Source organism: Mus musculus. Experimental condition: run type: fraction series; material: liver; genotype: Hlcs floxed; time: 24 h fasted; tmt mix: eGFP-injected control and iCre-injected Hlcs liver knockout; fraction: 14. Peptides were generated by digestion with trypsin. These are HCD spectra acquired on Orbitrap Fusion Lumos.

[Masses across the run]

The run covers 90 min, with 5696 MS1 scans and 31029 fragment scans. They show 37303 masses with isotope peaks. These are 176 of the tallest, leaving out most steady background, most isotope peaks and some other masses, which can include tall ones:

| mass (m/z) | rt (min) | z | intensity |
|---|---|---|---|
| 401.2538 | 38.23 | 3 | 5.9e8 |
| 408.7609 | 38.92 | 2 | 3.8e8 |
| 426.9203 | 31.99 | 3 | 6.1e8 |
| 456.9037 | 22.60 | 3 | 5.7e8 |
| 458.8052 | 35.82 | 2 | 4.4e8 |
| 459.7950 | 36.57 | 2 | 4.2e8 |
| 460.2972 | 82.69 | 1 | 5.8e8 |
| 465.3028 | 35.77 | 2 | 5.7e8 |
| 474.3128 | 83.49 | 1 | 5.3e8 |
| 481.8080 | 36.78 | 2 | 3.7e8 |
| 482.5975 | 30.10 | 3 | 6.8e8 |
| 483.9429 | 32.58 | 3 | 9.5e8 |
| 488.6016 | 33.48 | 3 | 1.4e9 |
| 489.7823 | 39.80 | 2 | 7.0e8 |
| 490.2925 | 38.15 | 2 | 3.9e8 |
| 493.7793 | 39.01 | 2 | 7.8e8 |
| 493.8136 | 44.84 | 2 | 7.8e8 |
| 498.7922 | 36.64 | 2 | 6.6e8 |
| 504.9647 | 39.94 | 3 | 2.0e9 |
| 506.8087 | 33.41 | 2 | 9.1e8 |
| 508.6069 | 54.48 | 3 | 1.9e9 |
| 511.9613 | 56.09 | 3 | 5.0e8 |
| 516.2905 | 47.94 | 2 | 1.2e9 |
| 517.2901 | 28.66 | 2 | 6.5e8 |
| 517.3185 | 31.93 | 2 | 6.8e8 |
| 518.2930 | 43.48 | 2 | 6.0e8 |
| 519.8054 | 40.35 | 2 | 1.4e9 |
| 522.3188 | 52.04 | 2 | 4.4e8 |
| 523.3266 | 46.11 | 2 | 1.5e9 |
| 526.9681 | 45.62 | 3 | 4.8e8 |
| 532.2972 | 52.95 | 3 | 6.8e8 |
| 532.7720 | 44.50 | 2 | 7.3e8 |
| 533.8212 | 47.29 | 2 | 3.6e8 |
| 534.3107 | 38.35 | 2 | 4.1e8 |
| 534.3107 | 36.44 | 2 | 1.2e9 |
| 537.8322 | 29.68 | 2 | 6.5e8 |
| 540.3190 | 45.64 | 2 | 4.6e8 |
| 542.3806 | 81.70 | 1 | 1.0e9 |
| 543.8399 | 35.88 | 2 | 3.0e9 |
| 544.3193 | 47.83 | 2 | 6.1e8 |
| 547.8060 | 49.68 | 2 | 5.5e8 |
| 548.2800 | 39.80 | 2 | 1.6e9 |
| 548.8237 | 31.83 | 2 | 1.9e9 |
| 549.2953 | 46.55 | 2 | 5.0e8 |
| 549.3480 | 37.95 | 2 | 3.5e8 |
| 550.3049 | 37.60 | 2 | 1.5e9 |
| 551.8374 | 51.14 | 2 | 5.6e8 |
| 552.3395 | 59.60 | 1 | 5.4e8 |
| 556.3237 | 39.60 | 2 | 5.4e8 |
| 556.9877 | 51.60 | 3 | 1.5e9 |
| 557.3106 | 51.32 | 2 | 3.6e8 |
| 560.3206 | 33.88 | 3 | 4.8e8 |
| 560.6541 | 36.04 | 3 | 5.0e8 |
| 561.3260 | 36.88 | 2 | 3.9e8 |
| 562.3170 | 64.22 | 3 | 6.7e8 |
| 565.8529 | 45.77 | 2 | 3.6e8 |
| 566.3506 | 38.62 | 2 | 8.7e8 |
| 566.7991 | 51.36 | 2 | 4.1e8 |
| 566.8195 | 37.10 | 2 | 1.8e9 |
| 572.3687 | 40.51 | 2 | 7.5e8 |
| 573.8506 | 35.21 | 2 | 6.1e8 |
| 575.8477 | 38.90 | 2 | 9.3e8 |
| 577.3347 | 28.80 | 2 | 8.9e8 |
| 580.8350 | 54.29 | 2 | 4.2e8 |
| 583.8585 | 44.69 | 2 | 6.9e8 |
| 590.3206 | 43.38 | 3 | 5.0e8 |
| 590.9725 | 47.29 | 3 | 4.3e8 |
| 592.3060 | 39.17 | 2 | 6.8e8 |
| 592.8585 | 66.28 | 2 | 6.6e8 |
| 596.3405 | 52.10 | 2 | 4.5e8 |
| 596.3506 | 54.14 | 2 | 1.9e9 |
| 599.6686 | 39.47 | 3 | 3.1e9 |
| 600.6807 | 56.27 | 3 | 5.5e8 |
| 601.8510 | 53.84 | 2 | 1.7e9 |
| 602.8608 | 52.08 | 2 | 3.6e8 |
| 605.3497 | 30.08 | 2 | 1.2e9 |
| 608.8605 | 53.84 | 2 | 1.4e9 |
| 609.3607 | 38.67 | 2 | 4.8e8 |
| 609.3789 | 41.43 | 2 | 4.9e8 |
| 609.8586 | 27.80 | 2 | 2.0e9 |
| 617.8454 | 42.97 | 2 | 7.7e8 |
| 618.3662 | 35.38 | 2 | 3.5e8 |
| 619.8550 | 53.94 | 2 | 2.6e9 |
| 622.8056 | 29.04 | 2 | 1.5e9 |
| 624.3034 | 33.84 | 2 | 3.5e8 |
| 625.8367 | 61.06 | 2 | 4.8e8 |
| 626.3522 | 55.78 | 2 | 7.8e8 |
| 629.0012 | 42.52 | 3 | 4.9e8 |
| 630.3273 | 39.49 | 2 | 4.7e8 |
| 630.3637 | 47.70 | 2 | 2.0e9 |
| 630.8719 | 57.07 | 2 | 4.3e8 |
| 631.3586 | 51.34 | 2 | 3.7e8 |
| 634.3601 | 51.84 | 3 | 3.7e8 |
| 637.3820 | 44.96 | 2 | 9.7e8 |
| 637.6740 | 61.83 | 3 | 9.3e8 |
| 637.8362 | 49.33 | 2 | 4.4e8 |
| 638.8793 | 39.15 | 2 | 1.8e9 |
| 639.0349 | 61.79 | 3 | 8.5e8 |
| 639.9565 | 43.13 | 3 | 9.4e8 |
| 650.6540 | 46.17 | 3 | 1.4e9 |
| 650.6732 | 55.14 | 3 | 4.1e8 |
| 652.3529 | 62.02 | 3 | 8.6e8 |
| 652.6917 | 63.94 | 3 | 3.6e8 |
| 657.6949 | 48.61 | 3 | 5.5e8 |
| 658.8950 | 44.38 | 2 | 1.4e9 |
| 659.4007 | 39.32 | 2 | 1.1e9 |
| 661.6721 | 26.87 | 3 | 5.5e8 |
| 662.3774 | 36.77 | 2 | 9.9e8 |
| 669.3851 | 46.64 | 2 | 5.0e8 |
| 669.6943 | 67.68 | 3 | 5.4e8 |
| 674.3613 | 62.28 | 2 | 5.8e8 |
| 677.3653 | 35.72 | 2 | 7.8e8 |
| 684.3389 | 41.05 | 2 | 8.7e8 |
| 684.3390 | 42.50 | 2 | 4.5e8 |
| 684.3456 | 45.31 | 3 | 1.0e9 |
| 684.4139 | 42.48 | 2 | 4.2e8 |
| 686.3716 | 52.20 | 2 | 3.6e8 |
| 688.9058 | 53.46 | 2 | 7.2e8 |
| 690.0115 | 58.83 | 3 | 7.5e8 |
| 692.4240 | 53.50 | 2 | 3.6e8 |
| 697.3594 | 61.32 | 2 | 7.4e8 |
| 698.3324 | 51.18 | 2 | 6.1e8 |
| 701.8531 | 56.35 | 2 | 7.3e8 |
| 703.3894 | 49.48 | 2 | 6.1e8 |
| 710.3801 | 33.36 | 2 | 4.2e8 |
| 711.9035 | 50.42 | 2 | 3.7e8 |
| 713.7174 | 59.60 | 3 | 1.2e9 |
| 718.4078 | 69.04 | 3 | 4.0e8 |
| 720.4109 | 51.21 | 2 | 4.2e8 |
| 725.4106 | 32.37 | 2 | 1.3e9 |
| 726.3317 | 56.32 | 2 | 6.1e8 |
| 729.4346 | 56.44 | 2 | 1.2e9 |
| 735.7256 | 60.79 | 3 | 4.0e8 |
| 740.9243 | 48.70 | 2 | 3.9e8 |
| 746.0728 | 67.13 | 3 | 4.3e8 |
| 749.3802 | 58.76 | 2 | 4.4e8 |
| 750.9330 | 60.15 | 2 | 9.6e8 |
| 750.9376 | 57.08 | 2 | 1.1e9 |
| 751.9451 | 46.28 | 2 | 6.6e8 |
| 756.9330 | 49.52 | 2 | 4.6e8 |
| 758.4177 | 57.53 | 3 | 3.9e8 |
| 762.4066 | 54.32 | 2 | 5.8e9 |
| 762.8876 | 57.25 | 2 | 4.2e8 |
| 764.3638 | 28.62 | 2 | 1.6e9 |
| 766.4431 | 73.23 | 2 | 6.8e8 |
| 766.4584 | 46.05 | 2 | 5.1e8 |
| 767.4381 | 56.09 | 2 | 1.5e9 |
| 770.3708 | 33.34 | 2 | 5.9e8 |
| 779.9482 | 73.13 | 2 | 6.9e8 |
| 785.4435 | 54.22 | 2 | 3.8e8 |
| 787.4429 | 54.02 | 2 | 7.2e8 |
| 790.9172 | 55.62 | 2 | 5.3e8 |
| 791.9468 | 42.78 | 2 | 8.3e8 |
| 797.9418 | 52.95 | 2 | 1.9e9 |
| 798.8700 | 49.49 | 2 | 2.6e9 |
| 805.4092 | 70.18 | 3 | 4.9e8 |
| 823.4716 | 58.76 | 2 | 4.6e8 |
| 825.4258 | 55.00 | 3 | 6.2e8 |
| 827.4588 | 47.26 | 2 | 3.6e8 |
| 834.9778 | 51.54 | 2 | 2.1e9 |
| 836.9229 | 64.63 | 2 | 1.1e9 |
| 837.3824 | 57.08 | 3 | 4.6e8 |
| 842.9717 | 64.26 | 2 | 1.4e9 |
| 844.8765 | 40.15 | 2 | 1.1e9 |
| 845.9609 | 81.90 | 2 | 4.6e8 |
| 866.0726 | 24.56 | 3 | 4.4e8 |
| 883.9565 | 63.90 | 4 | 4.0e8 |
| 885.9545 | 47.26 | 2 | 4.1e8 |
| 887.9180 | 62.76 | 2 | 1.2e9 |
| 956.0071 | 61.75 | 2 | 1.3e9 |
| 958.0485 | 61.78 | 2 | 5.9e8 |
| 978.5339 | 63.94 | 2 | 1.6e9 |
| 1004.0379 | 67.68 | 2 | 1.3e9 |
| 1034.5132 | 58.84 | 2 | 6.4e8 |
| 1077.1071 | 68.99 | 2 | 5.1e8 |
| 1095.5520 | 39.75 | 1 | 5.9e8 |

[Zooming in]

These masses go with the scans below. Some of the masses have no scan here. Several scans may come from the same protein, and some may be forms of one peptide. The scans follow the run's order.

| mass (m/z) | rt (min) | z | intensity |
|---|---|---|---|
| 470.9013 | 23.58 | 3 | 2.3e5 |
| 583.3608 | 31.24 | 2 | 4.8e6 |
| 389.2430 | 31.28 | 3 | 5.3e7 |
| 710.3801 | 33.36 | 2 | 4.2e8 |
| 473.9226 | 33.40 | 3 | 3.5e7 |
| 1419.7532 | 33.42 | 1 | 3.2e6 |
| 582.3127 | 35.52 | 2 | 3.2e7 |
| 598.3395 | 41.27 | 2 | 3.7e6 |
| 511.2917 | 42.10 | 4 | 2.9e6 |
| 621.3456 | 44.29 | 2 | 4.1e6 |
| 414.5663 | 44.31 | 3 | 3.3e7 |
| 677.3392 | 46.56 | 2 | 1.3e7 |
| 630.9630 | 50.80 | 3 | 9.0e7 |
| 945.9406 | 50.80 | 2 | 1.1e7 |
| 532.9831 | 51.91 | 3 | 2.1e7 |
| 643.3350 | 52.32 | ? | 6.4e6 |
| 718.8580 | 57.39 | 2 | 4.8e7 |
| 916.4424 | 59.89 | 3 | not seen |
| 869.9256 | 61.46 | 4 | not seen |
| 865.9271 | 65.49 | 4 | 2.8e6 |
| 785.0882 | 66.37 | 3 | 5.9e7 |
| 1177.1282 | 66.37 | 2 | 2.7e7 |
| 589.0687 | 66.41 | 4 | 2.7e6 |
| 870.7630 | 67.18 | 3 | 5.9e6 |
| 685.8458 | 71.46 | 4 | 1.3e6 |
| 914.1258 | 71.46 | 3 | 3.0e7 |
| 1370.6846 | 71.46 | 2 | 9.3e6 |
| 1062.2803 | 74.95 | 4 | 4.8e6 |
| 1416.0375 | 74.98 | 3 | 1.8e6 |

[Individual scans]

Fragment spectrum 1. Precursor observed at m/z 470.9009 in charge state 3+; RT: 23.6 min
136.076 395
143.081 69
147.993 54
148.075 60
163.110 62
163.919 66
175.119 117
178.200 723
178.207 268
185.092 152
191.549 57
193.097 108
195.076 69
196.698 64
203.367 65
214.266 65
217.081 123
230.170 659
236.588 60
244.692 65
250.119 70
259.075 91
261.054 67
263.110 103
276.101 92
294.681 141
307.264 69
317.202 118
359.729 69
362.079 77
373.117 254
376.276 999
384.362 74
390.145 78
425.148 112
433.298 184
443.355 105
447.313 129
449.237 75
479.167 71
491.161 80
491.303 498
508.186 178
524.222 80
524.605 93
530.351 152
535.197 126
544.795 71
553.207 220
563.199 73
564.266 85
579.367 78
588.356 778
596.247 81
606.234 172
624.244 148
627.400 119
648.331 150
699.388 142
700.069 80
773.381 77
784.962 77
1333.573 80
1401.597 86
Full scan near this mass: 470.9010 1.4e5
Rank 1: QM(ox)NYAAQPDK(tmt) - high, 99%
Source protein: Ras-related protein Rap-2a (Rap2a, Q80ZJ1)
Annotation: 136.076 [immonium Y] | 143.081 [AA internal] | 230.170 [intact tag] | 259.075 [b2-NH3] | 276.101 [b2] | 294.681 [y3++] | 373.117 [b3-NH3] | 376.276 [y1] | 390.145 [b3] | 425.148 [M(ox)NY internal] | 491.303 [y2] | 535.197 [b4-H2O] | 553.207 [b4] | 588.356 [y3] | 596.247 [a5] | 606.234 [b5-H2O] | 624.244 [b5] | 699.388 [y4-NH3]

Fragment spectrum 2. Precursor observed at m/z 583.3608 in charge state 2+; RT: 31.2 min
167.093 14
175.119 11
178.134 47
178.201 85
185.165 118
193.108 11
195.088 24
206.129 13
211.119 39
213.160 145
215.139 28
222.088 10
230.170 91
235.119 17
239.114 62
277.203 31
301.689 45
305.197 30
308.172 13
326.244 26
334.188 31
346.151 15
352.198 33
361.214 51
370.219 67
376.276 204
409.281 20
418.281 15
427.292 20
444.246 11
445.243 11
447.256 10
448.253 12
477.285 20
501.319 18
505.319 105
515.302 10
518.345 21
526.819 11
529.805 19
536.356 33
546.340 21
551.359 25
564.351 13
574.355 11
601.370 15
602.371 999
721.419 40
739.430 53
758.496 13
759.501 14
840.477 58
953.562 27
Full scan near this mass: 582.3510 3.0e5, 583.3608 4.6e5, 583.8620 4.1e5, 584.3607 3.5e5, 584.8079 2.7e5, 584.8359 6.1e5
Rank 1: LVLTHPEK(tmt) - high, 99%
Source protein: Protein disulfide-isomerase A4 (Pdia4, P08003)
Annotation: 185.165 [a2] | 211.119 [TH-CO internal] | 213.160 [b2] | 215.139 [LT internal] | 230.170 [intact tag] | 235.119 [HP internal] | 239.114 [TH internal] | 326.244 [b3] | 334.188 [LTH-H2O internal] | 352.198 [LTH internal] | 361.214 [y4-H2O++] | 370.219 [y4++] | 376.276 [y1] | 409.281 [b4-H2O] | 427.292 [b4] | 477.285 [y6++] | 505.319 [y2] | 526.819 [y7++] | 536.356 [a5] | 546.340 [b5-H2O] | 564.351 [b5] | 574.355 [precursor-H2O++] | 602.371 [y3] | 721.419 [y4-H2O] | 739.430 [y4] | 840.477 [y5] | 953.562 [y6]

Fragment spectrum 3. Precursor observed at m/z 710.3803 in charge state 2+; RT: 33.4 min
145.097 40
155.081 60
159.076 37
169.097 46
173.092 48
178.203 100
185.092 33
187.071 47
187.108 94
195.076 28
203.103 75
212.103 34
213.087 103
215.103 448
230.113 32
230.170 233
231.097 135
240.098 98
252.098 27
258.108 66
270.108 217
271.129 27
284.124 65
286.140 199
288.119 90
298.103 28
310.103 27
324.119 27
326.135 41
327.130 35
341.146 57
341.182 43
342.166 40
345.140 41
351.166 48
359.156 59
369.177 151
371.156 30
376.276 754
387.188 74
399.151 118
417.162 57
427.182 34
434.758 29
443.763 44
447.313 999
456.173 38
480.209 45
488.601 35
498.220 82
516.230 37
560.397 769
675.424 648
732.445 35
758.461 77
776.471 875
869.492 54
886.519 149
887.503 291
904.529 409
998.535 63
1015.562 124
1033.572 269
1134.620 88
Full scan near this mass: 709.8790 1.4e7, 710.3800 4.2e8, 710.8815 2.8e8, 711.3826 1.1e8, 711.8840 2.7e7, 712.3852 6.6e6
Rank 1: VDATEQTDLAK(tmt) - high, 99%
Source protein: Protein disulfide-isomerase A4 (Pdia4, P08003)
Annotation: 145.097 [AT-CO internal] | 155.081 [AT-H2O internal] | 159.076 [DA-CO internal] | 173.092 [AT internal] | 187.071 [DA internal] | 187.108 [a2] | 203.103 [TE-CO internal] | 212.103 [QT-H2O internal] | 213.087 [TE-H2O internal] | 215.103 [b2] | 230.113 [QT internal] | 230.170 [intact tag] | 231.097 [TE internal] | 240.098 [EQ-H2O internal] | 258.108 [EQ internal] | 270.108 [DAT-H2O internal] | 286.140 [b3] | 288.119 [DAT internal] | 327.130 [QTD-H2O internal] | 341.146 [TEQ-H2O internal] | 345.140 [QTD internal] | 359.156 [TEQ internal] | 369.177 [b4-H2O] | 376.276 [y1] | 387.188 [b4] | 417.162 [DATE internal] | 443.763 [y6-H2O++] | 447.313 [y2] | 498.220 [b5-H2O] | 516.230 [b5] | 560.397 [y3] | 675.424 [y4] | 758.461 [y5-H2O] | 776.471 [y5] | 886.519 [y6-H2O] | 887.503 [y6-NH3] | 904.529 [y6] | 1015.562 [y7-H2O] | 1033.572 [y7] | 1134.620 [y8]

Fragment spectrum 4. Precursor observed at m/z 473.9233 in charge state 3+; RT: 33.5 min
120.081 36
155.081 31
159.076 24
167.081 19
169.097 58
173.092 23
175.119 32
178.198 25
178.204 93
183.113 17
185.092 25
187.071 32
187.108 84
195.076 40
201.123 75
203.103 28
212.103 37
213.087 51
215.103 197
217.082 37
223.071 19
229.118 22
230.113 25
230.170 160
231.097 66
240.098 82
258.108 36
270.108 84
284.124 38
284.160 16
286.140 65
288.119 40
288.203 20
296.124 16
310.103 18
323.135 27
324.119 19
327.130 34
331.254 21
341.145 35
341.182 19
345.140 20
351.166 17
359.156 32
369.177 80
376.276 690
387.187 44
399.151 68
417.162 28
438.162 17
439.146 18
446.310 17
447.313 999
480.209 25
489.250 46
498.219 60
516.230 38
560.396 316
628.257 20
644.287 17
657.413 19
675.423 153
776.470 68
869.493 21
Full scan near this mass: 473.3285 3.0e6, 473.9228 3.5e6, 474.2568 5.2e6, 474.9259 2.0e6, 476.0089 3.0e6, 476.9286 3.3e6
The same neutral mass as scan 3, at another charge and at about the same time. Recurring here: scan 3's b3, b4, b5, y1, y2, y3, y4 and y5.
Rank 1: VDATEQTDLAK(tmt) - high, 99%
Source protein: Protein disulfide-isomerase A4 (Pdia4, P08003)
Annotation: 155.081 [AT-H2O internal] | 159.076 [DA-CO internal] | 173.092 [AT internal] | 187.071 [DA internal] | 187.108 [a2] | 201.123 [DL-CO internal] | 203.103 [TE-CO internal] | 212.103 [QT-H2O internal] | 213.087 [TE-H2O internal] | 215.103 [b2] | 217.082 [TD internal] | 229.118 [DL internal] | 230.113 [QT internal] | 230.170 [intact tag] | 231.097 [TE internal] | 240.098 [EQ-H2O internal] | 258.108 [EQ internal] | 270.108 [DAT-H2O internal] | 286.140 [b3] | 288.119 [DAT internal] | 327.130 [QTD-H2O internal] | 341.145 [TEQ-H2O internal] | 345.140 [QTD internal] | 359.156 [TEQ internal] | 369.177 [b4-H2O] | 376.276 [y1] | 387.187 [b4] | 417.162 [DATE internal] | 447.313 [y2] | 498.219 [b5-H2O] | 516.230 [b5] | 560.396 [y3] | 644.287 [b6] | 657.413 [y4-H2O] | 675.423 [y4] | 776.470 [y5]

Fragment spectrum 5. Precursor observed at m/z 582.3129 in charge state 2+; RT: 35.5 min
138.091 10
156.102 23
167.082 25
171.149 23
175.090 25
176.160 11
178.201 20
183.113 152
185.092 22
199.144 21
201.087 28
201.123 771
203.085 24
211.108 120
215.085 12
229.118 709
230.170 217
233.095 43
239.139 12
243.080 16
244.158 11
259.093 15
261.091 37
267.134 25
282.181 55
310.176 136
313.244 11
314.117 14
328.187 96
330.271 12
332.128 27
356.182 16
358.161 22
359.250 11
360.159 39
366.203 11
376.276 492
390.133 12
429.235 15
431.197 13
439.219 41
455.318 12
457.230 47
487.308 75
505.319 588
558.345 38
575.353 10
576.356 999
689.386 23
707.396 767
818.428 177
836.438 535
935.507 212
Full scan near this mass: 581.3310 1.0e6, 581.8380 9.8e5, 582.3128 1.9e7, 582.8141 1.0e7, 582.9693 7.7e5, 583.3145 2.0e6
Rank 1: EVVEMAEK(tmt) - high, 99%
Source protein: Phytanoyl-CoA dioxygenase, peroxisomal (Phyh, O35386)
Annotation: 171.149 [VV-CO internal] | 175.090 [MA-CO internal] | 199.144 [VV internal] | 201.087 [AE internal] | 201.123 [a2] | 203.085 [MA internal] | 211.108 [b2-H2O] | 229.118 [b2] | 230.170 [intact tag] | 233.095 [EM-CO internal] | 243.080 [EM-H2O internal] | 261.091 [EM internal] | 310.176 [b3-H2O] | 314.117 [EMA-H2O internal] | 328.187 [b3] | 332.128 [EMA internal] | 359.250 [y1-NH3] | 360.159 [VEM internal] | 376.276 [y1] | 429.235 [a4] | 431.197 [VEMA internal] | 439.219 [b4-H2O] | 457.230 [b4] | 487.308 [y2-H2O] | 505.319 [y2] | 558.345 [y3-H2O] | 576.356 [y3] | 689.386 [y4-H2O] | 707.396 [y4] | 818.428 [y5-H2O] | 836.438 [y5] | 935.507 [y6]

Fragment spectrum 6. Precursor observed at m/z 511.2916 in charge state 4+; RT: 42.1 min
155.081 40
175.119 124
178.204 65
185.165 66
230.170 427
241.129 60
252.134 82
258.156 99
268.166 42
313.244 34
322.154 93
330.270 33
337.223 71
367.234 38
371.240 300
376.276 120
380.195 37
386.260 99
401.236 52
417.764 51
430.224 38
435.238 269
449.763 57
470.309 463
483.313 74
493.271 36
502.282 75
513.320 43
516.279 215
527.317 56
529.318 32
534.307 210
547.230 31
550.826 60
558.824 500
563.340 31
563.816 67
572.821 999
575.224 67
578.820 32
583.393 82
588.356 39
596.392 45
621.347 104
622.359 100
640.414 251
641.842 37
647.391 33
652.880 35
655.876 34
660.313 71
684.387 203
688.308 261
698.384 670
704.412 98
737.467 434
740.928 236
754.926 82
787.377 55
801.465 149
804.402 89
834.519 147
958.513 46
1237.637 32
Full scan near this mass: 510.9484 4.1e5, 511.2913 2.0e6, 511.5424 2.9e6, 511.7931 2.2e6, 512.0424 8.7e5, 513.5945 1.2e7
Rank 1: IC(cam)REEVK(tmt)PPGIVIM(ox)R - high, 99%
Source protein: Phytanoyl-CoA dioxygenase, peroxisomal (Phyh, O35386)
Annotation: 175.119 [y1] | 230.170 [intact tag] | 252.134 [PPG internal] | 258.156 [y2-CH4SO] | 268.166 [PGI internal] | 322.154 [y2] | 367.234 [PGIV internal] | 371.240 [y3-CH4SO] | 401.236 [y7++] | 417.764 [y8-CH4SO++] | 430.224 [b3] | 435.238 [y3] | 449.763 [y8++] | 470.309 [y4-CH4SO] | 534.307 [y4] | 563.816 [b7-H2O++] | 572.821 [b7++] | 575.224 [C(cam)REE internal] | 583.393 [y5-CH4SO] | 621.347 [b8++] | 640.414 [y6-CH4SO] | 647.391 [y5] | 660.313 [a5] | 688.308 [b5] | 698.384 [b10++] | 704.412 [y6] | 737.467 [y7-CH4SO] | 754.926 [b11++] | 787.377 [b6] | 801.465 [y7] | 834.519 [y8-CH4SO]

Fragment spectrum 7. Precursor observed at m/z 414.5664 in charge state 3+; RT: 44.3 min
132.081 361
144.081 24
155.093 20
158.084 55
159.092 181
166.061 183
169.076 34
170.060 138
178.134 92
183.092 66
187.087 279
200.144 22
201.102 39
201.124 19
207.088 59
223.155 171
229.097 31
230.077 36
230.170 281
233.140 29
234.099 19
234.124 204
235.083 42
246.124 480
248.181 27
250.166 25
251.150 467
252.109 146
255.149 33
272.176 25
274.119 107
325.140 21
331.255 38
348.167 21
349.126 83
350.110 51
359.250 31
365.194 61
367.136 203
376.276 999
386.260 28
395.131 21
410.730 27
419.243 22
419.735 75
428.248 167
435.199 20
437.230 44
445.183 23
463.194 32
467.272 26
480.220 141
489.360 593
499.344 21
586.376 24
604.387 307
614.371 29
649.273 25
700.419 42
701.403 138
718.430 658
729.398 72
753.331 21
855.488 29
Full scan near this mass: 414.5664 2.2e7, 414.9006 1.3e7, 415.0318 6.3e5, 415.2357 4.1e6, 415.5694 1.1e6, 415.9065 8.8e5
Rank 1: SWLHNDLK(tmt) - high, 99%
Source protein: NADH-ubiquinone oxidoreductase 75 kDa subunit, mitochondrial (Ndufs1, Q91VD9)
Annotation: 159.092 [immonium W] | 223.155 [LH-CO internal] | 230.077 [ND internal] | 230.170 [intact tag] | 246.124 [a2] | 251.150 [LH internal] | 252.109 [HN internal] | 274.119 [b2] | 359.250 [y1-NH3] | 365.194 [LHN internal] | 367.136 [HND internal] | 376.276 [y1] | 419.243 [y5-H2O++] | 419.735 [y5-NH3++] | 428.248 [y5++] | 437.230 [WLH internal] | 480.220 [LHND internal] | 489.360 [y2] | 586.376 [y3-H2O] | 604.387 [y3] | 700.419 [y4-H2O] | 701.403 [y4-NH3] | 718.430 [y4] | 753.331 [b6] | 855.488 [y5]

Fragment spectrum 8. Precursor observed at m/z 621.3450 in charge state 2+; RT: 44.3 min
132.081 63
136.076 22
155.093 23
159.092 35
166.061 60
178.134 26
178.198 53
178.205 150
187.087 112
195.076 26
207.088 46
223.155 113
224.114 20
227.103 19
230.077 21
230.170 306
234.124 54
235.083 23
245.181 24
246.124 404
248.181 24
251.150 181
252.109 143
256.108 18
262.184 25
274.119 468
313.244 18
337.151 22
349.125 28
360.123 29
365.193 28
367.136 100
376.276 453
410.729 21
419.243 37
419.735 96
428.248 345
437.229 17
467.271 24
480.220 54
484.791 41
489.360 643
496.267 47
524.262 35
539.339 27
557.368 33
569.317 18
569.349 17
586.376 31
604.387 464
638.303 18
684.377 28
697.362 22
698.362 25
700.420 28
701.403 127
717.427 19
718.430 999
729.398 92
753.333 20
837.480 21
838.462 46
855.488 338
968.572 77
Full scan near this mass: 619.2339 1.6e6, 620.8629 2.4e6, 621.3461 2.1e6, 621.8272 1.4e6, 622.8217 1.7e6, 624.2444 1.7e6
The same neutral mass as scan 7, at another charge and at about the same time. Shared peaks include that scan's b2, b6, y1, y2, y3, y4, y5 and y5++.
Rank 1: SWLHNDLK(tmt) - high, 99%
Source protein: NADH-ubiquinone oxidoreductase 75 kDa subunit, mitochondrial (Ndufs1, Q91VD9)
Annotation: 159.092 [immonium W] | 223.155 [LH-CO internal] | 224.114 [HN-CO internal] | 230.077 [ND internal] | 230.170 [intact tag] | 246.124 [a2] | 251.150 [LH internal] | 252.109 [HN internal] | 256.108 [b2-H2O] | 274.119 [b2] | 365.193 [LHN internal] | 367.136 [HND internal] | 376.276 [y1] | 419.243 [y5-H2O++] | 419.735 [y5-NH3++] | 428.248 [y5++] | 437.229 [WLH internal] | 480.220 [LHND internal] | 484.791 [y6++] | 489.360 [y2] | 496.267 [a4] | 524.262 [b4] | 569.317 [y7-NH3++] | 586.376 [y3-H2O] | 604.387 [y3] | 638.303 [b5] | 700.420 [y4-H2O] | 701.403 [y4-NH3] | 718.430 [y4] | 753.333 [b6] | 837.480 [y5-H2O] | 838.462 [y5-NH3] | 855.488 [y5] | 968.572 [y6]

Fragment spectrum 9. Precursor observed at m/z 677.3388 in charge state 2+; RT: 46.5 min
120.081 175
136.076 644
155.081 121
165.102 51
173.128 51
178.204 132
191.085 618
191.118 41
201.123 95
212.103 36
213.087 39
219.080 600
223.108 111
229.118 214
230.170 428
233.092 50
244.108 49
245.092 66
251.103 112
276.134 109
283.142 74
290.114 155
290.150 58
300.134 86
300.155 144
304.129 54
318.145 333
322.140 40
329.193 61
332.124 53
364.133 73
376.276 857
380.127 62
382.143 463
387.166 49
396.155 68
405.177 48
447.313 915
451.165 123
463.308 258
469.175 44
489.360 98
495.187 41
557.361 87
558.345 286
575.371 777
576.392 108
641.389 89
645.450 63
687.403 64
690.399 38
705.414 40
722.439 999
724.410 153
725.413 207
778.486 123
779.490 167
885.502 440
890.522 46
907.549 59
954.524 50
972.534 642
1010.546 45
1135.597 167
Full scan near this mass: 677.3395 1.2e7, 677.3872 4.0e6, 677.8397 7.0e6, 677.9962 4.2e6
Rank 1: M(ox)AYSYFQAK(tmt) - high, 99%
Source protein: Na(+)/H(+) exchange regulatory cofactor NHE-RF3 (Pdzk1, Q9JIL4)
Annotation: 120.081 [immonium F] | 136.076 [immonium Y] | 155.081 [b2-CH4SO] | 191.085 [a2] | 219.080 [b2] | 223.108 [YS-CO internal] | 230.170 [intact tag] | 233.092 [YS-H2O internal] | 251.103 [YS internal] | 276.134 [FQ internal] | 304.129 [AYS-H2O internal] | 318.145 [b3-CH4SO] | 322.140 [AYS internal] | 364.133 [b3-H2O] | 376.276 [y1] | 382.143 [b3] | 405.177 [b4-CH4SO] | 447.313 [y2] | 451.165 [b4-H2O] | 469.175 [b4] | 557.361 [y3-H2O] | 558.345 [y3-NH3] | 575.371 [y3] | 705.414 [y4-NH3] | 722.439 [y4] | 885.502 [y5] | 954.524 [y6-H2O] | 972.534 [y6] | 1135.597 [y7]

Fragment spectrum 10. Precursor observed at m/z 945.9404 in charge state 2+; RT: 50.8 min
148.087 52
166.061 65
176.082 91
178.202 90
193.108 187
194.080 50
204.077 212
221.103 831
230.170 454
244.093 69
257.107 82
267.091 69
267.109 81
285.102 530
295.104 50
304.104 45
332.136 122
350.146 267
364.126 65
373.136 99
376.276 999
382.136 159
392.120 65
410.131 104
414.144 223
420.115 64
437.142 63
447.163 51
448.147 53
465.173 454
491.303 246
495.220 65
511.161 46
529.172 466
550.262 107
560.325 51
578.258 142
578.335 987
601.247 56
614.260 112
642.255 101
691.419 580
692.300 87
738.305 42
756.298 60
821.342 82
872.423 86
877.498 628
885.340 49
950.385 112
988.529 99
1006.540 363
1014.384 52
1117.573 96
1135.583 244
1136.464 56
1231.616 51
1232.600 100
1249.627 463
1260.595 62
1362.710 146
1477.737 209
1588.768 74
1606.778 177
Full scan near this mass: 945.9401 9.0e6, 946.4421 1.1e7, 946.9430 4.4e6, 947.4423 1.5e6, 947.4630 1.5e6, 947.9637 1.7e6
Rank 1: M(ox)HEDINEEWISDK(tmt) - high, 99%
Source protein: NADH-ubiquinone oxidoreductase 75 kDa subunit, mitochondrial (Ndufs1, Q91VD9)
Annotation: 221.103 [b2-CH4SO] | 230.170 [intact tag] | 244.093 [NE internal] | 257.107 [a2] | 267.091 [b2-H2O] | 267.109 [HE internal] | 285.102 [b2] | 350.146 [b3-CH4SO] | 364.126 [HED-H2O internal] | 373.136 [NEE internal] | 376.276 [y1] | 382.136 [HED internal] | 414.144 [b3] | 465.173 [b4-CH4SO] | 491.303 [y2] | 495.220 [HEDI internal] | 511.161 [b4-H2O] | 529.172 [b4] | 560.325 [y3-H2O] | 578.258 [b5-CH4SO] | 578.335 [y3] | 614.260 [a5] | 642.255 [b5] | 691.419 [y4] | 692.300 [b6-CH4SO] | 756.298 [b6] | 821.342 [b7-CH4SO] | 872.423 [y12++] | 877.498 [y5] | 885.340 [b7] | 950.385 [b8-CH4SO] | 988.529 [y6-H2O] | 1006.540 [y6] | 1014.384 [b8] | 1117.573 [y7-H2O] | 1135.583 [y7] | 1136.464 [b9-CH4SO] | 1231.616 [y8-H2O] | 1232.600 [y8-NH3] | 1249.627 [y8] | 1362.710 [y9] | 1477.737 [y10] | 1588.768 [y11-H2O] | 1606.778 [y11]

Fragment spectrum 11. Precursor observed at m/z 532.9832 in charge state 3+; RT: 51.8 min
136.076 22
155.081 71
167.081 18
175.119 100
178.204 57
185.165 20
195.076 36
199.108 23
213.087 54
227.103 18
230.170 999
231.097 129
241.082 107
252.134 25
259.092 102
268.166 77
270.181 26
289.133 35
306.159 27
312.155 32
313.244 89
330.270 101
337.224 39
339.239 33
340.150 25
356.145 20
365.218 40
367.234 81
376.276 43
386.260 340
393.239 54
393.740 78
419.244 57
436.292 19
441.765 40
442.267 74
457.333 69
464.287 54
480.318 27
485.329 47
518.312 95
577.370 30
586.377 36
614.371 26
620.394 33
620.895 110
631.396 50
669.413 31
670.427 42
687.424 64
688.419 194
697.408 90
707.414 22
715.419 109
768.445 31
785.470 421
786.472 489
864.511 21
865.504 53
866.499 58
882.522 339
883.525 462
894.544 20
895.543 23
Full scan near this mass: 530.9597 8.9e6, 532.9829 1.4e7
Rank 1: EEVK(tmt)PPGIVIMR - high, 99%
Source protein: Phytanoyl-CoA dioxygenase, peroxisomal (Phyh, O35386)
Annotation: 175.119 [y1] | 230.170 [intact tag] | 231.097 [a2] | 241.082 [b2-H2O] | 252.134 [PPG internal] | 259.092 [b2] | 268.166 [PGI internal] | 270.181 [GIV internal] | 289.133 [y2-NH3] | 306.159 [y2] | 340.150 [b3-H2O] | 365.218 [PPGI internal] | 367.234 [PGIV internal] | 393.239 [y7++] | 419.244 [y3] | 441.765 [y8++] | 464.287 [PPGIV internal] | 480.318 [PGIVI internal] | 518.312 [y4] | 577.370 [PPGIVI internal] | 586.377 [EVK(tmt) internal] | 614.371 [y5-NH3] | 620.394 [y9++] | 631.396 [y5] | 687.424 [a4] | 688.419 [y6] | 697.408 [b4-H2O] | 715.419 [b4] | 768.445 [y7-NH3] | 785.470 [y7] | 865.504 [y8-NH3] | 866.499 [y8-NH3 iso1] | 882.522 [y8]

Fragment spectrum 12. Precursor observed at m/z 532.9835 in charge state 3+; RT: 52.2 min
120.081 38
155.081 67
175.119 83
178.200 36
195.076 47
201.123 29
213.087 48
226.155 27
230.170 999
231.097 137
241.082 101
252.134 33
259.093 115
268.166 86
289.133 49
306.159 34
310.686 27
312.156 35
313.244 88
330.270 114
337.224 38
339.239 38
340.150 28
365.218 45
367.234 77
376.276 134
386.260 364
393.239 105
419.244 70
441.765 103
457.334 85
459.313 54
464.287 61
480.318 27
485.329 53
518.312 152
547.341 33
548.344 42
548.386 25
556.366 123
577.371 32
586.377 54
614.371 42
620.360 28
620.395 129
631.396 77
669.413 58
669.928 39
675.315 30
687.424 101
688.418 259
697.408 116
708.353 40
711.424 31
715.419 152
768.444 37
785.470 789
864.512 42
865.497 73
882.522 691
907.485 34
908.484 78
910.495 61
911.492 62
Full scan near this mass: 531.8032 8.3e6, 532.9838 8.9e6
Same precursor as scan 11 and at about the same time. The peaks in common include that scan's y4, y5, y6, y7, y7++, y8, y8++ and y9++.
Rank 1: EEVK(tmt)PPGIVIMR - high, 99%
Source protein: Phytanoyl-CoA dioxygenase, peroxisomal (Phyh, O35386)
Annotation: 155.081 [PG internal] | 175.119 [y1] | 230.170 [intact tag] | 231.097 [a2] | 241.082 [b2-H2O] | 252.134 [PPG internal] | 259.093 [b2] | 268.166 [PGI internal] | 289.133 [y2-NH3] | 306.159 [y2] | 340.150 [b3-H2O] | 365.218 [PPGI internal] | 367.234 [PGIV internal] | 393.239 [y7++] | 419.244 [y3] | 441.765 [y8++] | 457.334 [VK(tmt) internal] | 464.287 [PPGIV internal] | 480.318 [PGIVI internal] | 518.312 [y4] | 577.371 [PPGIVI internal] | 586.377 [EVK(tmt) internal] | 614.371 [y5-NH3] | 620.395 [y9++] | 631.396 [y5] | 669.928 [y10++] | 687.424 [a4] | 688.418 [y6] | 697.408 [b4-H2O] | 715.419 [b4] | 768.444 [y7-NH3] | 785.470 [y7] | 865.497 [y8-NH3] | 882.522 [y8]

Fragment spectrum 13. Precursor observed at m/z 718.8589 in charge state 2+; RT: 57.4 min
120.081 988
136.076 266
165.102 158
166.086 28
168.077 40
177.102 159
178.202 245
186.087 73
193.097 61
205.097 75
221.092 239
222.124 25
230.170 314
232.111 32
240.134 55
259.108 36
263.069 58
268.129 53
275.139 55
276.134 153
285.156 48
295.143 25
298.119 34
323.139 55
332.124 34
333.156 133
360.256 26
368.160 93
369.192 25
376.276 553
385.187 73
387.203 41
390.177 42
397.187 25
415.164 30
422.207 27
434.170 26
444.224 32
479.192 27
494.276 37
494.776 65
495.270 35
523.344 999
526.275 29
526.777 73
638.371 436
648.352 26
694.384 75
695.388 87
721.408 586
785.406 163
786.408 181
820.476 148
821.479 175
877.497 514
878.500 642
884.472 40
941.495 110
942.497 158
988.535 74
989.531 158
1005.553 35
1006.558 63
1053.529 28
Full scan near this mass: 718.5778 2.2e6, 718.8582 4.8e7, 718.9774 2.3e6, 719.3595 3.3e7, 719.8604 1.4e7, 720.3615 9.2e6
Rank 1: YGFQGVM(ox)DFK(tmt) - high, 99%
Source protein: Phytanoyl-CoA dioxygenase, peroxisomal (Phyh, O35386)
Annotation: 120.081 [immonium F] | 136.076 [immonium Y] | 177.102 [GF-CO internal] | 186.087 [QG internal] | 193.097 [a2] | 205.097 [GF internal] | 221.092 [b2] | 230.170 [intact tag] | 263.069 [M(ox)D internal] | 276.134 [FQ internal] | 285.156 [QGV internal] | 333.156 [GFQ internal] | 368.160 [b3] | 376.276 [y1] | 390.177 [GFQG internal] | 479.192 [b4-NH3] | 523.344 [y2] | 526.275 [y7-H2O++] | 638.371 [y3] | 721.408 [y4-CH4SO] | 785.406 [y4] | 820.476 [y5-CH4SO] | 877.497 [y6-CH4SO] | 884.472 [y5] | 941.495 [y6] | 1005.553 [y7-CH4SO]

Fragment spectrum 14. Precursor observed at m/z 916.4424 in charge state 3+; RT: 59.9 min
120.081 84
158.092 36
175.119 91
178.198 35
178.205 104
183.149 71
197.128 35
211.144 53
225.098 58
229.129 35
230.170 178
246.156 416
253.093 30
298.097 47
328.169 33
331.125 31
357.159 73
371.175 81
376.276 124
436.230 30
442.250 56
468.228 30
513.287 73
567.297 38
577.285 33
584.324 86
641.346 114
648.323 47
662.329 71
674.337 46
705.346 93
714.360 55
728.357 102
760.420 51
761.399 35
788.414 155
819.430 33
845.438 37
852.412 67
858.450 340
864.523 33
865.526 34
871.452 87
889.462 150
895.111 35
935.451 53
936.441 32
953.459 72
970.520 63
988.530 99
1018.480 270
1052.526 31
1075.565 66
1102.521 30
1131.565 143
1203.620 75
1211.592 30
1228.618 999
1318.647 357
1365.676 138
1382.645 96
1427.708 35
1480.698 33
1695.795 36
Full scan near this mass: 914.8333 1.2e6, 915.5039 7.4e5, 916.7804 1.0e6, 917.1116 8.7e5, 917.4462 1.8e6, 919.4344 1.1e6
Rank 1: (tmt)-M(ox)EAAGFTVSGADHPIC(cam)PVMLGDAR - high, 99%
Source protein: 2-amino-3-ketobutyrate coenzyme A ligase, mitochondrial (Gcat, O88986)
Annotation: 120.081 [immonium F] | 158.092 [y1-NH3] | 175.119 [y1] | 183.149 [PI-CO internal] | 197.128 [PV internal] | 211.144 [PI internal] | 225.098 [DH-CO internal] | 229.129 [y2-NH3] | 230.170 [intact tag] | 246.156 [y2] | 253.093 [DH internal] | 328.169 [PVM internal] | 331.125 [SGAD internal] | 357.159 [C(cam)PV internal] | 371.175 [PIC(cam) internal] | 442.250 [b2-CH4SO] | 468.228 [PIC(cam)P internal] | 513.287 [b3-CH4SO] | 567.297 [PIC(cam)PV internal] | 577.285 [b3] | 584.324 [b4-CH4SO] | 641.346 [b5-CH4SO] | 648.323 [b4] | 662.329 [y6] | 674.337 [y12-H2O++] | 705.346 [b5] | 761.399 [y7] | 788.414 [b6-CH4SO] | 852.412 [b6] | 858.450 [y8] | 889.462 [b7-CH4SO] | 895.111 [precursor-CH4SO+++] | 935.451 [b7-H2O] | 936.441 [b16-H2O++] | 953.459 [b7] | 988.530 [b8-CH4SO] | 1018.480 [y9] | 1052.526 [b8] | 1075.565 [b9-CH4SO] | 1131.565 [y10] | 1203.620 [b11-CH4SO] | 1211.592 [y11-NH3] | 1228.618 [y11] | 1318.647 [b12-CH4SO] | 1365.676 [y12] | 1382.645 [b12] | 1480.698 [y13] | 1695.795 [y16]

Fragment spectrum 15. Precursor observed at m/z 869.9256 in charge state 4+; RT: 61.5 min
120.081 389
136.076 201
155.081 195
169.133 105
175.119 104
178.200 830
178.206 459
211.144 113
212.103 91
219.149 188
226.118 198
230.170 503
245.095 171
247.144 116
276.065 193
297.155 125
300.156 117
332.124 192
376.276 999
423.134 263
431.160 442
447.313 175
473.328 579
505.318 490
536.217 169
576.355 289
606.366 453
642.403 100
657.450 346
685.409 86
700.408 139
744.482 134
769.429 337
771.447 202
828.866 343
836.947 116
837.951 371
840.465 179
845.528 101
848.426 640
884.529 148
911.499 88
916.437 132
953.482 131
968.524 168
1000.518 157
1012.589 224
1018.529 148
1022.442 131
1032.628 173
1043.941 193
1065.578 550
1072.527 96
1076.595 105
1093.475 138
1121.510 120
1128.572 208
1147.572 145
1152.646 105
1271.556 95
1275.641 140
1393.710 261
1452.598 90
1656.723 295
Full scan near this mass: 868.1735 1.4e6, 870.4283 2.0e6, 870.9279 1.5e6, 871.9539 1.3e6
Rank 1: DC(cam)FIVYQGHHGDVGAPM(ox)ADVILPGAAYTEK(tmt) - fairly high, 85% / other - very low, 15%
Source protein: NADH-ubiquinone oxidoreductase 75 kDa subunit, mitochondrial (Ndufs1, Q91VD9)
Annotation: 120.081 [immonium F] | 136.076 [immonium Y] | 226.118 [GAP internal] | 230.170 [intact tag] | 276.065 [b2] | 297.155 [PGAA internal] | 376.276 [y1] | 423.134 [b3] | 431.160 [PM(ox)AD internal] | 505.318 [y2] | 536.217 [b4] | 606.366 [y3] | 769.429 [y4] | 828.866 [b15++] | 840.465 [y5] | 911.499 [y6] | 968.524 [y7] | 1043.941 [b19++] | 1065.578 [y8] | 1093.475 [b20++] | 1656.723 [b15]

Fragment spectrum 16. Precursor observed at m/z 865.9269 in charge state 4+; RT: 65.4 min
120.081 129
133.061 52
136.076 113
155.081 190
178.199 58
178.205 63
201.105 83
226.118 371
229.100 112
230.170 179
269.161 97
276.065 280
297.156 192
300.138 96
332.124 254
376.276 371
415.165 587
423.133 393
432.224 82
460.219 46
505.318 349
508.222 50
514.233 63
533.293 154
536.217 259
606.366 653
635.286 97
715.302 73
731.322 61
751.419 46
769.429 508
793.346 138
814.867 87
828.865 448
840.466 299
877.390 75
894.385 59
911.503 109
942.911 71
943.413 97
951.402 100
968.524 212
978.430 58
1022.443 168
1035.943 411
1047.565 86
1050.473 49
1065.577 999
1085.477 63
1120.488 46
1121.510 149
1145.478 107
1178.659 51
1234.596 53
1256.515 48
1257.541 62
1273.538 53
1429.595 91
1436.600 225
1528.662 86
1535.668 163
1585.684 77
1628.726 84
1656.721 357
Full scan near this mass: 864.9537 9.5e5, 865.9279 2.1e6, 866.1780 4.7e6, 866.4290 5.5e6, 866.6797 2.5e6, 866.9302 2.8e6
Against scan 15, the neutral mass is about 15.99 Da lighter. The peaks in common include that scan's y1, y2, y3, y4, y5, y6, y7 and y8. Moved by the same mass, divided by the ion's charge: scan 15's b19++ to 1035.943, b20++ to 1085.477.
Rank 1: DC(cam)FIVYQGHHGDVGAPMADVILPGAAYTEK(tmt) - high, 99%
Source protein: NADH-ubiquinone oxidoreductase 75 kDa subunit, mitochondrial (Ndufs1, Q91VD9)
Annotation: 120.081 [immonium F] | 136.076 [immonium Y] | 155.081 [PG internal] | 201.105 [PM-CO internal] | 226.118 [GAP internal] | 229.100 [PM internal] | 230.170 [intact tag] | 276.065 [b2] | 297.156 [PGAA internal] | 300.138 [APM internal] | 376.276 [y1] | 415.165 [PMAD internal] | 423.133 [b3] | 460.219 [PGAAY internal] | 505.318 [y2] | 508.222 [a4] | 514.233 [PMADV internal] | 533.293 [y8++] | 536.217 [b4] | 606.366 [y3] | 635.286 [b5] | 715.302 [b12++] | 751.419 [y4-H2O] | 769.429 [y4] | 793.346 [b14++] | 828.865 [b15++] | 840.466 [y5] | 877.390 [b16++] | 911.503 [y6] | 942.911 [b17++] | 943.413 [b17++ iso1] | 968.524 [y7] | 978.430 [b18++] | 1035.943 [b19++] | 1047.565 [y8-H2O] | 1065.577 [y8] | 1085.477 [b20++] | 1120.488 [b9] | 1178.659 [y9] | 1257.541 [b10] | 1429.595 [b12] | 1528.662 [b13] | 1585.684 [b14] | 1628.726 [a15] | 1656.721 [b15]

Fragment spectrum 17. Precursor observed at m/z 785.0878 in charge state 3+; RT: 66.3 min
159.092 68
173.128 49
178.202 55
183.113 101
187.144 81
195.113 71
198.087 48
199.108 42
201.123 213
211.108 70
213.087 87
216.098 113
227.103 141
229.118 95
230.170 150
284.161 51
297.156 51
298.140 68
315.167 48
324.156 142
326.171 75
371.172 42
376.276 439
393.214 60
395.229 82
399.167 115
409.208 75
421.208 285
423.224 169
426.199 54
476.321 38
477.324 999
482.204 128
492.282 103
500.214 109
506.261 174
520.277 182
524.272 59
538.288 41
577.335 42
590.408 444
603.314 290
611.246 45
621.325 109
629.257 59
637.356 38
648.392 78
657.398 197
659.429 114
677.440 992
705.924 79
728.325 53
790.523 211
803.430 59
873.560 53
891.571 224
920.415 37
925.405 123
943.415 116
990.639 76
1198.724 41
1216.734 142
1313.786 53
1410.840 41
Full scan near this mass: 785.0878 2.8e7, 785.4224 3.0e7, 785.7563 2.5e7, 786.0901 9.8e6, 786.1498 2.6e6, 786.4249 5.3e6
Rank 1: EVSQPDWTPPPEVTLSLTK(tmt) - high, 99%
Source protein: Protein disulfide-isomerase A4 (Pdia4, P08003)
Annotation: 159.092 [immonium W] | 195.113 [PP internal] | 198.087 [SQ-H2O internal] | 199.108 [TP internal] | 201.123 [a2] | 211.108 [b2-H2O] | 213.087 [PD internal] | 216.098 [SQ internal] | 227.103 [PE internal] | 229.118 [b2] | 230.170 [intact tag] | 297.156 [VSQ-H2O internal] | 298.140 [b3-H2O] | 315.167 [VSQ internal] | 324.156 [PPE internal] | 326.171 [PEV internal] | 376.276 [y1] | 393.214 [TPPP internal] | 399.167 [PDW internal] | 421.208 [PPPE internal] | 423.224 [PPEV internal] | 426.199 [b4-H2O] | 477.324 [y2] | 500.214 [PDWT internal] | 520.277 [PPPEV internal] | 524.272 [PPEVT internal] | 590.408 [y3] | 621.325 [PPPEVT internal] | 637.356 [PPEVTL internal] | 648.392 [y10-H2O++] | 657.398 [y10++] | 659.429 [y4-H2O] | 677.440 [y4] | 705.924 [y11++] | 790.523 [y5] | 873.560 [y6-H2O] | 891.571 [y6] | 925.405 [b8-H2O] | 943.415 [b8] | 990.639 [y7] | 1198.724 [y9-H2O] | 1216.734 [y9] | 1313.786 [y10] | 1410.840 [y11]

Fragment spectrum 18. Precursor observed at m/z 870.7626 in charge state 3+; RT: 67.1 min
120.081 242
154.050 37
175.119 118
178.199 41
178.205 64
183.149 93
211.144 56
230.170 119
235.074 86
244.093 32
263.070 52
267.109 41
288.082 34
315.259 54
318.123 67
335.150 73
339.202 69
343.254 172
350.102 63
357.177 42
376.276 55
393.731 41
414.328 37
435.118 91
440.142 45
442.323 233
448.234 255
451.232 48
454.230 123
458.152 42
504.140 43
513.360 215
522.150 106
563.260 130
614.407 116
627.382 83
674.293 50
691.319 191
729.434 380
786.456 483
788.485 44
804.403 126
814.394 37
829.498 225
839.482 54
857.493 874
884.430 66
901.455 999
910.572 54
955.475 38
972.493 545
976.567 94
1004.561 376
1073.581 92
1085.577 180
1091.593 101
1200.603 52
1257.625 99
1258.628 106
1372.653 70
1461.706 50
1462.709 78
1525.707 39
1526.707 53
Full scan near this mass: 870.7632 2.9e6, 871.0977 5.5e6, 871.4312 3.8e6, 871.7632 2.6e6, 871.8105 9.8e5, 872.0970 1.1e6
Rank 1: (tmt)-LVATDGAFSM(ox)DGDIAPLQDIC(cam)R - high, 99%
Source protein: 2-amino-3-ketobutyrate coenzyme A ligase, mitochondrial (Gcat, O88986)
Annotation: 120.081 [immonium F] | 175.119 [y1] | 183.149 [PL-CO internal] | 211.144 [PL internal] | 230.170 [intact tag] | 235.074 [SM(ox) internal] | 244.093 [QD internal] | 263.070 [M(ox)D internal] | 288.082 [DGD internal] | 315.259 [a1] | 318.123 [y2-NH3] | 335.150 [y2] | 339.202 [PLQ internal] | 343.254 [b1] | 350.102 [SM(ox)D internal] | 357.177 [LQD internal] | 414.328 [a2] | 435.118 [M(ox)DGD internal] | 442.323 [b2] | 448.234 [y3] | 451.232 [y7++] | 454.230 [PLQD internal] | 513.360 [b3] | 563.260 [y4] | 614.407 [b4] | 674.293 [y5-NH3] | 691.319 [y5] | 729.434 [b5] | 786.456 [b6] | 804.403 [y6] | 829.498 [a7] | 839.482 [b7-H2O] | 857.493 [b7] | 884.430 [y7-NH3] | 901.455 [y7] | 955.475 [y8-NH3] | 972.493 [y8] | 976.567 [a8] | 1004.561 [b8] | 1073.581 [b9-H2O] | 1085.577 [y9] | 1091.593 [b9] | 1200.603 [y10] | 1257.625 [y11] | 1258.628 [y11 iso1] | 1372.653 [y12] | 1461.706 [b13-CH4SO] | 1462.709 [b13-CH4SO iso1] | 1525.707 [b13] | 1526.707 [b13 iso1]

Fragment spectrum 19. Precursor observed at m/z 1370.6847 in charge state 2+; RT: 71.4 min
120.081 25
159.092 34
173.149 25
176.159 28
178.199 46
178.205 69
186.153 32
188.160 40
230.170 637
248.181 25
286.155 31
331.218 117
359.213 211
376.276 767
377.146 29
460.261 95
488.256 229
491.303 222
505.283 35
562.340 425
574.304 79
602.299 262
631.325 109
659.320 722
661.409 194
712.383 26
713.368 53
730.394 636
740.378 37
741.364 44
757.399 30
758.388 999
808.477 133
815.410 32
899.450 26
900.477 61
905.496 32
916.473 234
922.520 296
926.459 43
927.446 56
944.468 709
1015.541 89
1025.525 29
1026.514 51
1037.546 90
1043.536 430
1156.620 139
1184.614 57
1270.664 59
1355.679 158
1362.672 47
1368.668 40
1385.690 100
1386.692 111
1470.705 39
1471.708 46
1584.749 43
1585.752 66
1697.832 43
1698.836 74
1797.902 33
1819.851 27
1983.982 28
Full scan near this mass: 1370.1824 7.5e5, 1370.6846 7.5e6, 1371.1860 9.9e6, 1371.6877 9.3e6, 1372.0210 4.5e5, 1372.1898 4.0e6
Rank 1: (tmt)-EENGVWVLNDGNFDNFVADK(tmt) - high, 99%
Source protein: Protein disulfide-isomerase A4 (Pdia4, P08003)
Annotation: 120.081 [immonium F] | 159.092 [immonium W] | 230.170 [intact tag] | 286.155 [VW internal] | 331.218 [a1] | 359.213 [b1] | 376.276 [y1] | 377.146 [NFD internal] | 460.261 [a2] | 488.256 [b2] | 491.303 [y2] | 562.340 [y3] | 574.304 [a3] | 602.299 [b3] | 631.325 [a4] | 659.320 [b4] | 661.409 [y4] | 730.394 [a5] | 740.378 [b5-H2O] | 741.364 [b5-NH3] | 758.388 [b5] | 808.477 [y5] | 905.496 [y6-NH3] | 916.473 [a6] | 922.520 [y6] | 926.459 [b6-H2O] | 927.446 [b6-NH3] | 944.468 [b6] | 1015.541 [a7] | 1025.525 [b7-H2O] | 1026.514 [b7-NH3] | 1037.546 [y7] | 1043.536 [b7] | 1156.620 [b8] | 1184.614 [y8] | 1270.664 [b9] | 1355.679 [y10] | 1368.668 [b10-NH3] | 1385.690 [b10] | 1386.692 [b10 iso1] | 1470.705 [y11] | 1471.708 [y11 iso1] | 1584.749 [y12] | 1585.752 [y12 iso1] | 1697.832 [y13] | 1698.836 [y13 iso1]

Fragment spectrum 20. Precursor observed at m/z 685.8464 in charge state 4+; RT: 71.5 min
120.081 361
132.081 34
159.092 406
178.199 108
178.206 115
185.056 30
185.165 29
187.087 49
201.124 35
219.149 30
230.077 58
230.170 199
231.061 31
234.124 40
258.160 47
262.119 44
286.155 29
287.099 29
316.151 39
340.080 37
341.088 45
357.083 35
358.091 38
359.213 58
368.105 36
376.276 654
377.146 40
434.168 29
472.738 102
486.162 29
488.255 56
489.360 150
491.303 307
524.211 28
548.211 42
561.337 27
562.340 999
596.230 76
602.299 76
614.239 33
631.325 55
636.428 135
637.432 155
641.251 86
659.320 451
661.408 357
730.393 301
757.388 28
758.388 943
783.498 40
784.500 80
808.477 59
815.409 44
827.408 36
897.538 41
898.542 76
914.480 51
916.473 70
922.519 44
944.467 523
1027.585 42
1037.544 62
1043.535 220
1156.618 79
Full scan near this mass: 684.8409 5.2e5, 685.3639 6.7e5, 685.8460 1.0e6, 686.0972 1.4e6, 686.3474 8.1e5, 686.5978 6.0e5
The same neutral mass as scan 19, in a different charge state and at about the same time. Recurring here: that scan's b8, y1, y2, y3, y4, y5, y6 and y7.
Rank 1: (tmt)-EENGVWVLNDGNFDNFVADK(tmt) - high, 99%
Source protein: Protein disulfide-isomerase A4 (Pdia4, P08003)
Annotation: 120.081 [immonium F] | 159.092 [immonium W] | 230.077 [ND internal] | 230.170 [intact tag] | 234.124 [NF-CO internal] | 258.160 [VW-CO internal] | 262.119 [NF internal] | 286.155 [VW internal] | 287.099 [NDG internal] | 359.213 [b1] | 376.276 [y1] | 377.146 [NFD internal] | 434.168 [DGNF internal] | 488.255 [b2] | 491.303 [y2] | 524.211 [FDNF internal] | 562.340 [y3] | 602.299 [b3] | 631.325 [a4] | 659.320 [b4] | 661.408 [y4] | 730.393 [a5] | 758.388 [b5] | 808.477 [y5] | 916.473 [a6] | 922.519 [y6] | 944.467 [b6] | 1037.544 [y7] | 1043.535 [b7] | 1156.618 [b8]

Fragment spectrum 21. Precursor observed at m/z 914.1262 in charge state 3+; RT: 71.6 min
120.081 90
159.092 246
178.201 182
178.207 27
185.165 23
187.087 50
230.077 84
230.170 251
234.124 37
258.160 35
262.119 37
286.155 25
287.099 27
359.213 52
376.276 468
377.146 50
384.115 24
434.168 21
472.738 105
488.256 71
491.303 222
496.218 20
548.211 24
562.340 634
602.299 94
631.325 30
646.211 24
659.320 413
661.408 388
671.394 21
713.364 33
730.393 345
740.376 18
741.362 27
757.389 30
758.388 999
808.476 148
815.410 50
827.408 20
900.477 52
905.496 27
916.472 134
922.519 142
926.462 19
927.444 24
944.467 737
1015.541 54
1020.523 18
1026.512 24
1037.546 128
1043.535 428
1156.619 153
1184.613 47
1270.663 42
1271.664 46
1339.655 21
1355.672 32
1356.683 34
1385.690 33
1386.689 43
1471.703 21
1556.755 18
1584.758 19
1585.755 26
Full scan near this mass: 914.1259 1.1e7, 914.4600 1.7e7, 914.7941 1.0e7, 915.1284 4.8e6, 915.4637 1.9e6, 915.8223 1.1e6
Same neutral mass as scan 20, at another charge and at about the same time. Recurring here: that scan's b8, y1, y2, y3, y4, y5, y6 and y7.
Rank 1: (tmt)-EENGVWVLNDGNFDNFVADK(tmt) - high, 99%
Source protein: Protein disulfide-isomerase A4 (Pdia4, P08003)
Annotation: 120.081 [immonium F] | 159.092 [immonium W] | 230.077 [ND internal] | 230.170 [intact tag] | 234.124 [NF-CO internal] | 258.160 [VW-CO internal] | 262.119 [NF internal] | 286.155 [VW internal] | 287.099 [NDG internal] | 359.213 [b1] | 376.276 [y1] | 377.146 [NFD internal] | 434.168 [DGNF internal] | 488.256 [b2] | 491.303 [y2] | 562.340 [y3] | 602.299 [b3] | 631.325 [a4] | 659.320 [b4] | 661.408 [y4] | 730.393 [a5] | 740.376 [b5-H2O] | 741.362 [b5-NH3] | 758.388 [b5] | 808.476 [y5] | 905.496 [y6-NH3] | 916.472 [a6] | 922.519 [y6] | 926.462 [b6-H2O] | 927.444 [b6-NH3] | 944.467 [b6] | 1015.541 [a7] | 1020.523 [y7-NH3] | 1026.512 [b7-NH3] | 1037.546 [y7] | 1043.535 [b7] | 1156.619 [b8] | 1184.613 [y8] | 1270.663 [b9] | 1271.664 [b9 iso1] | 1355.672 [y10] | 1356.683 [y10 iso1] | 1385.690 [b10] | 1386.689 [b10 iso1] | 1556.755 [b12] | 1584.758 [y12] | 1585.755 [y12 iso1]

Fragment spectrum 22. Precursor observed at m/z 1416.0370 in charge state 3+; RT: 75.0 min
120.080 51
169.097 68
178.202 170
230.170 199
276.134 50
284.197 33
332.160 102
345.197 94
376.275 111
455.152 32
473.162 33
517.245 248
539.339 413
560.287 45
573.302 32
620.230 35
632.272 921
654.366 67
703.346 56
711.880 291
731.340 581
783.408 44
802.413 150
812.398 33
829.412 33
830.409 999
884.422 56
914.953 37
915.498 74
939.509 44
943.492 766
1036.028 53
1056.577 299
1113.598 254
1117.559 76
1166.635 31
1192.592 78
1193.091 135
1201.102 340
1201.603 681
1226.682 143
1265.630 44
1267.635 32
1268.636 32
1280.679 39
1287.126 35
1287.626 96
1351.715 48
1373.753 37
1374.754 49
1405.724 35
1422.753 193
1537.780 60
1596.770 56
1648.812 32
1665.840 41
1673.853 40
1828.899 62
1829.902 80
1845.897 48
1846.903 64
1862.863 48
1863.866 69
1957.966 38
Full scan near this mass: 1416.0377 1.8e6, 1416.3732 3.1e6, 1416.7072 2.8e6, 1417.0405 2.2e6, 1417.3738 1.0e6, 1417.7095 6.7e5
Rank 1: (tmt)-DGDDVVIIGLFQGDGDPAYLQYQDAANNLREDYK(tmt) - high, 99%
Source protein: Protein disulfide-isomerase A4 (Pdia4, P08003)
Annotation: 120.080 [immonium F] | 169.097 [PA internal] | 230.170 [intact tag] | 276.134 [FQ internal] | 284.197 [IIG internal] | 332.160 [PAY internal] | 345.197 [b1] | 376.275 [y1] | 517.245 [b3] | 539.339 [y2] | 573.302 [PAYLQ internal] | 632.272 [b4] | 654.366 [y3] | 703.346 [a5] | 711.880 [y10++] | 731.340 [b5] | 783.408 [y4] | 802.413 [a6] | 812.398 [b6-H2O] | 830.409 [b6] | 914.953 [y13++] | 915.498 [a7] | 939.509 [y5] | 943.492 [b7] | 1056.577 [b8] | 1113.598 [b9] | 1166.635 [y7] | 1192.592 [y18-NH3++] | 1193.091 [y18-NH3++ iso1] | 1201.102 [y18++] | 1201.603 [y18++ iso1] | 1226.682 [b10] | 1280.679 [y8] | 1287.126 [y20++] | 1287.626 [y20++ iso1] | 1351.715 [y9] | 1373.753 [b11] | 1374.754 [b11 iso1] | 1405.724 [y10-NH3] | 1422.753 [y10] | 1537.780 [y11] | 1648.812 [y12-NH3] | 1665.840 [y12] | 1673.853 [b14] | 1828.899 [y13] | 1829.902 [y13 iso1] | 1845.897 [b16] | 1846.903 [b16 iso1]

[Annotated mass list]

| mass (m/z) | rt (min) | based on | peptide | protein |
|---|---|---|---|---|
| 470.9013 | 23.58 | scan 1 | QM(ox)NYAAQPDK(tmt) | Rap2a |
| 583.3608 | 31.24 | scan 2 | LVLTHPEK(tmt) | Pdia4 |
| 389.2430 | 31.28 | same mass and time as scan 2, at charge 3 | LVLTHPEK(tmt) | Pdia4 |
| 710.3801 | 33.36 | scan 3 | VDATEQTDLAK(tmt) | Pdia4 |
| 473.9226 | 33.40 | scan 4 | VDATEQTDLAK(tmt) | Pdia4 |
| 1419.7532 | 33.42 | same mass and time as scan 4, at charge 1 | VDATEQTDLAK(tmt) | Pdia4 |
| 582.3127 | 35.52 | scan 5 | EVVEMAEK(tmt) | Phyh |
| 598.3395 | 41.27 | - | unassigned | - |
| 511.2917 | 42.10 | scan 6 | IC(cam)REEVK(tmt)PPGIVIM(ox)R | Phyh |
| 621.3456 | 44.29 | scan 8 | SWLHNDLK(tmt) | Ndufs1 |
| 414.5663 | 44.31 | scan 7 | SWLHNDLK(tmt) | Ndufs1 |
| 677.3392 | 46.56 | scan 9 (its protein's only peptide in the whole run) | M(ox)AYSYFQAK(tmt) | Pdzk1 (rests on one peptide) |
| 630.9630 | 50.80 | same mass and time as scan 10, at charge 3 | M(ox)HEDINEEWISDK(tmt) | Ndufs1 |
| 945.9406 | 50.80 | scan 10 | M(ox)HEDINEEWISDK(tmt) | Ndufs1 |
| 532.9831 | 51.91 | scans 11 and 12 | EEVK(tmt)PPGIVIMR | Phyh |
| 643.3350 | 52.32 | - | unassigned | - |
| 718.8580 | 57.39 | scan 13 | YGFQGVM(ox)DFK(tmt) | Phyh |
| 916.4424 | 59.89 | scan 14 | (tmt)-M(ox)EAAGFTVSGADHPIC(cam)PVMLGDAR | Gcat |
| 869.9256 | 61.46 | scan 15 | DC(cam)FIVYQGHHGDVGAPM(ox)ADVILPGAAYTEK(tmt) | Ndufs1 |
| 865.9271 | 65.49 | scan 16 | DC(cam)FIVYQGHHGDVGAPMADVILPGAAYTEK(tmt) | Ndufs1 |
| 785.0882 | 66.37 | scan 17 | EVSQPDWTPPPEVTLSLTK(tmt) | Pdia4 |
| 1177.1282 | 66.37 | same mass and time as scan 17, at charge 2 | EVSQPDWTPPPEVTLSLTK(tmt) | Pdia4 |
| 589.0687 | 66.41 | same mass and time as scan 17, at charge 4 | EVSQPDWTPPPEVTLSLTK(tmt) | Pdia4 |
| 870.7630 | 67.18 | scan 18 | (tmt)-LVATDGAFSM(ox)DGDIAPLQDIC(cam)R | Gcat |
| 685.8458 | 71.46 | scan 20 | (tmt)-EENGVWVLNDGNFDNFVADK(tmt) | Pdia4 |
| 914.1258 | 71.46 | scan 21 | (tmt)-EENGVWVLNDGNFDNFVADK(tmt) | Pdia4 |
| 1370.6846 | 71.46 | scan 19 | (tmt)-EENGVWVLNDGNFDNFVADK(tmt) | Pdia4 |
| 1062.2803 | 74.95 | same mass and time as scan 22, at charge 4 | (tmt)-DGDDVVIIGLFQGDGDPAYLQYQDAANNLREDYK(tmt) | Pdia4 |
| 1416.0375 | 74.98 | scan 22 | (tmt)-DGDDVVIIGLFQGDGDPAYLQYQDAANNLREDYK(tmt) | Pdia4 |

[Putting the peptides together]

- Scans 2, 3, 4, 17, 19, 20, 21 and 22: 5 peptides of Protein disulfide-isomerase A4 (Pdia4, P08003). These scans cover residues 53-72, 159-177, 228-238, 295-328 and 348-355 of its 638 residues.
- Scans 5, 6, 11, 12 and 13: 4 peptides of Phytanoyl-CoA dioxygenase, peroxisomal (Phyh, O35386). These scans cover residues 88-102, 303-310 and 312-321 of its 338 residues.
- Scans 7, 8, 10, 15 and 16: 3 peptides of NADH-ubiquinone oxidoreductase 75 kDa subunit, mitochondrial (Ndufs1, Q91VD9). These scans cover residues 277-289, 421-428 and 563-592 of its 727 residues.
- Scans 14 and 18: 2 peptides of 2-amino-3-ketobutyrate coenzyme A ligase, mitochondrial (Gcat, O88986). These scans cover residues 195-216 and 331-354 of its 416 residues.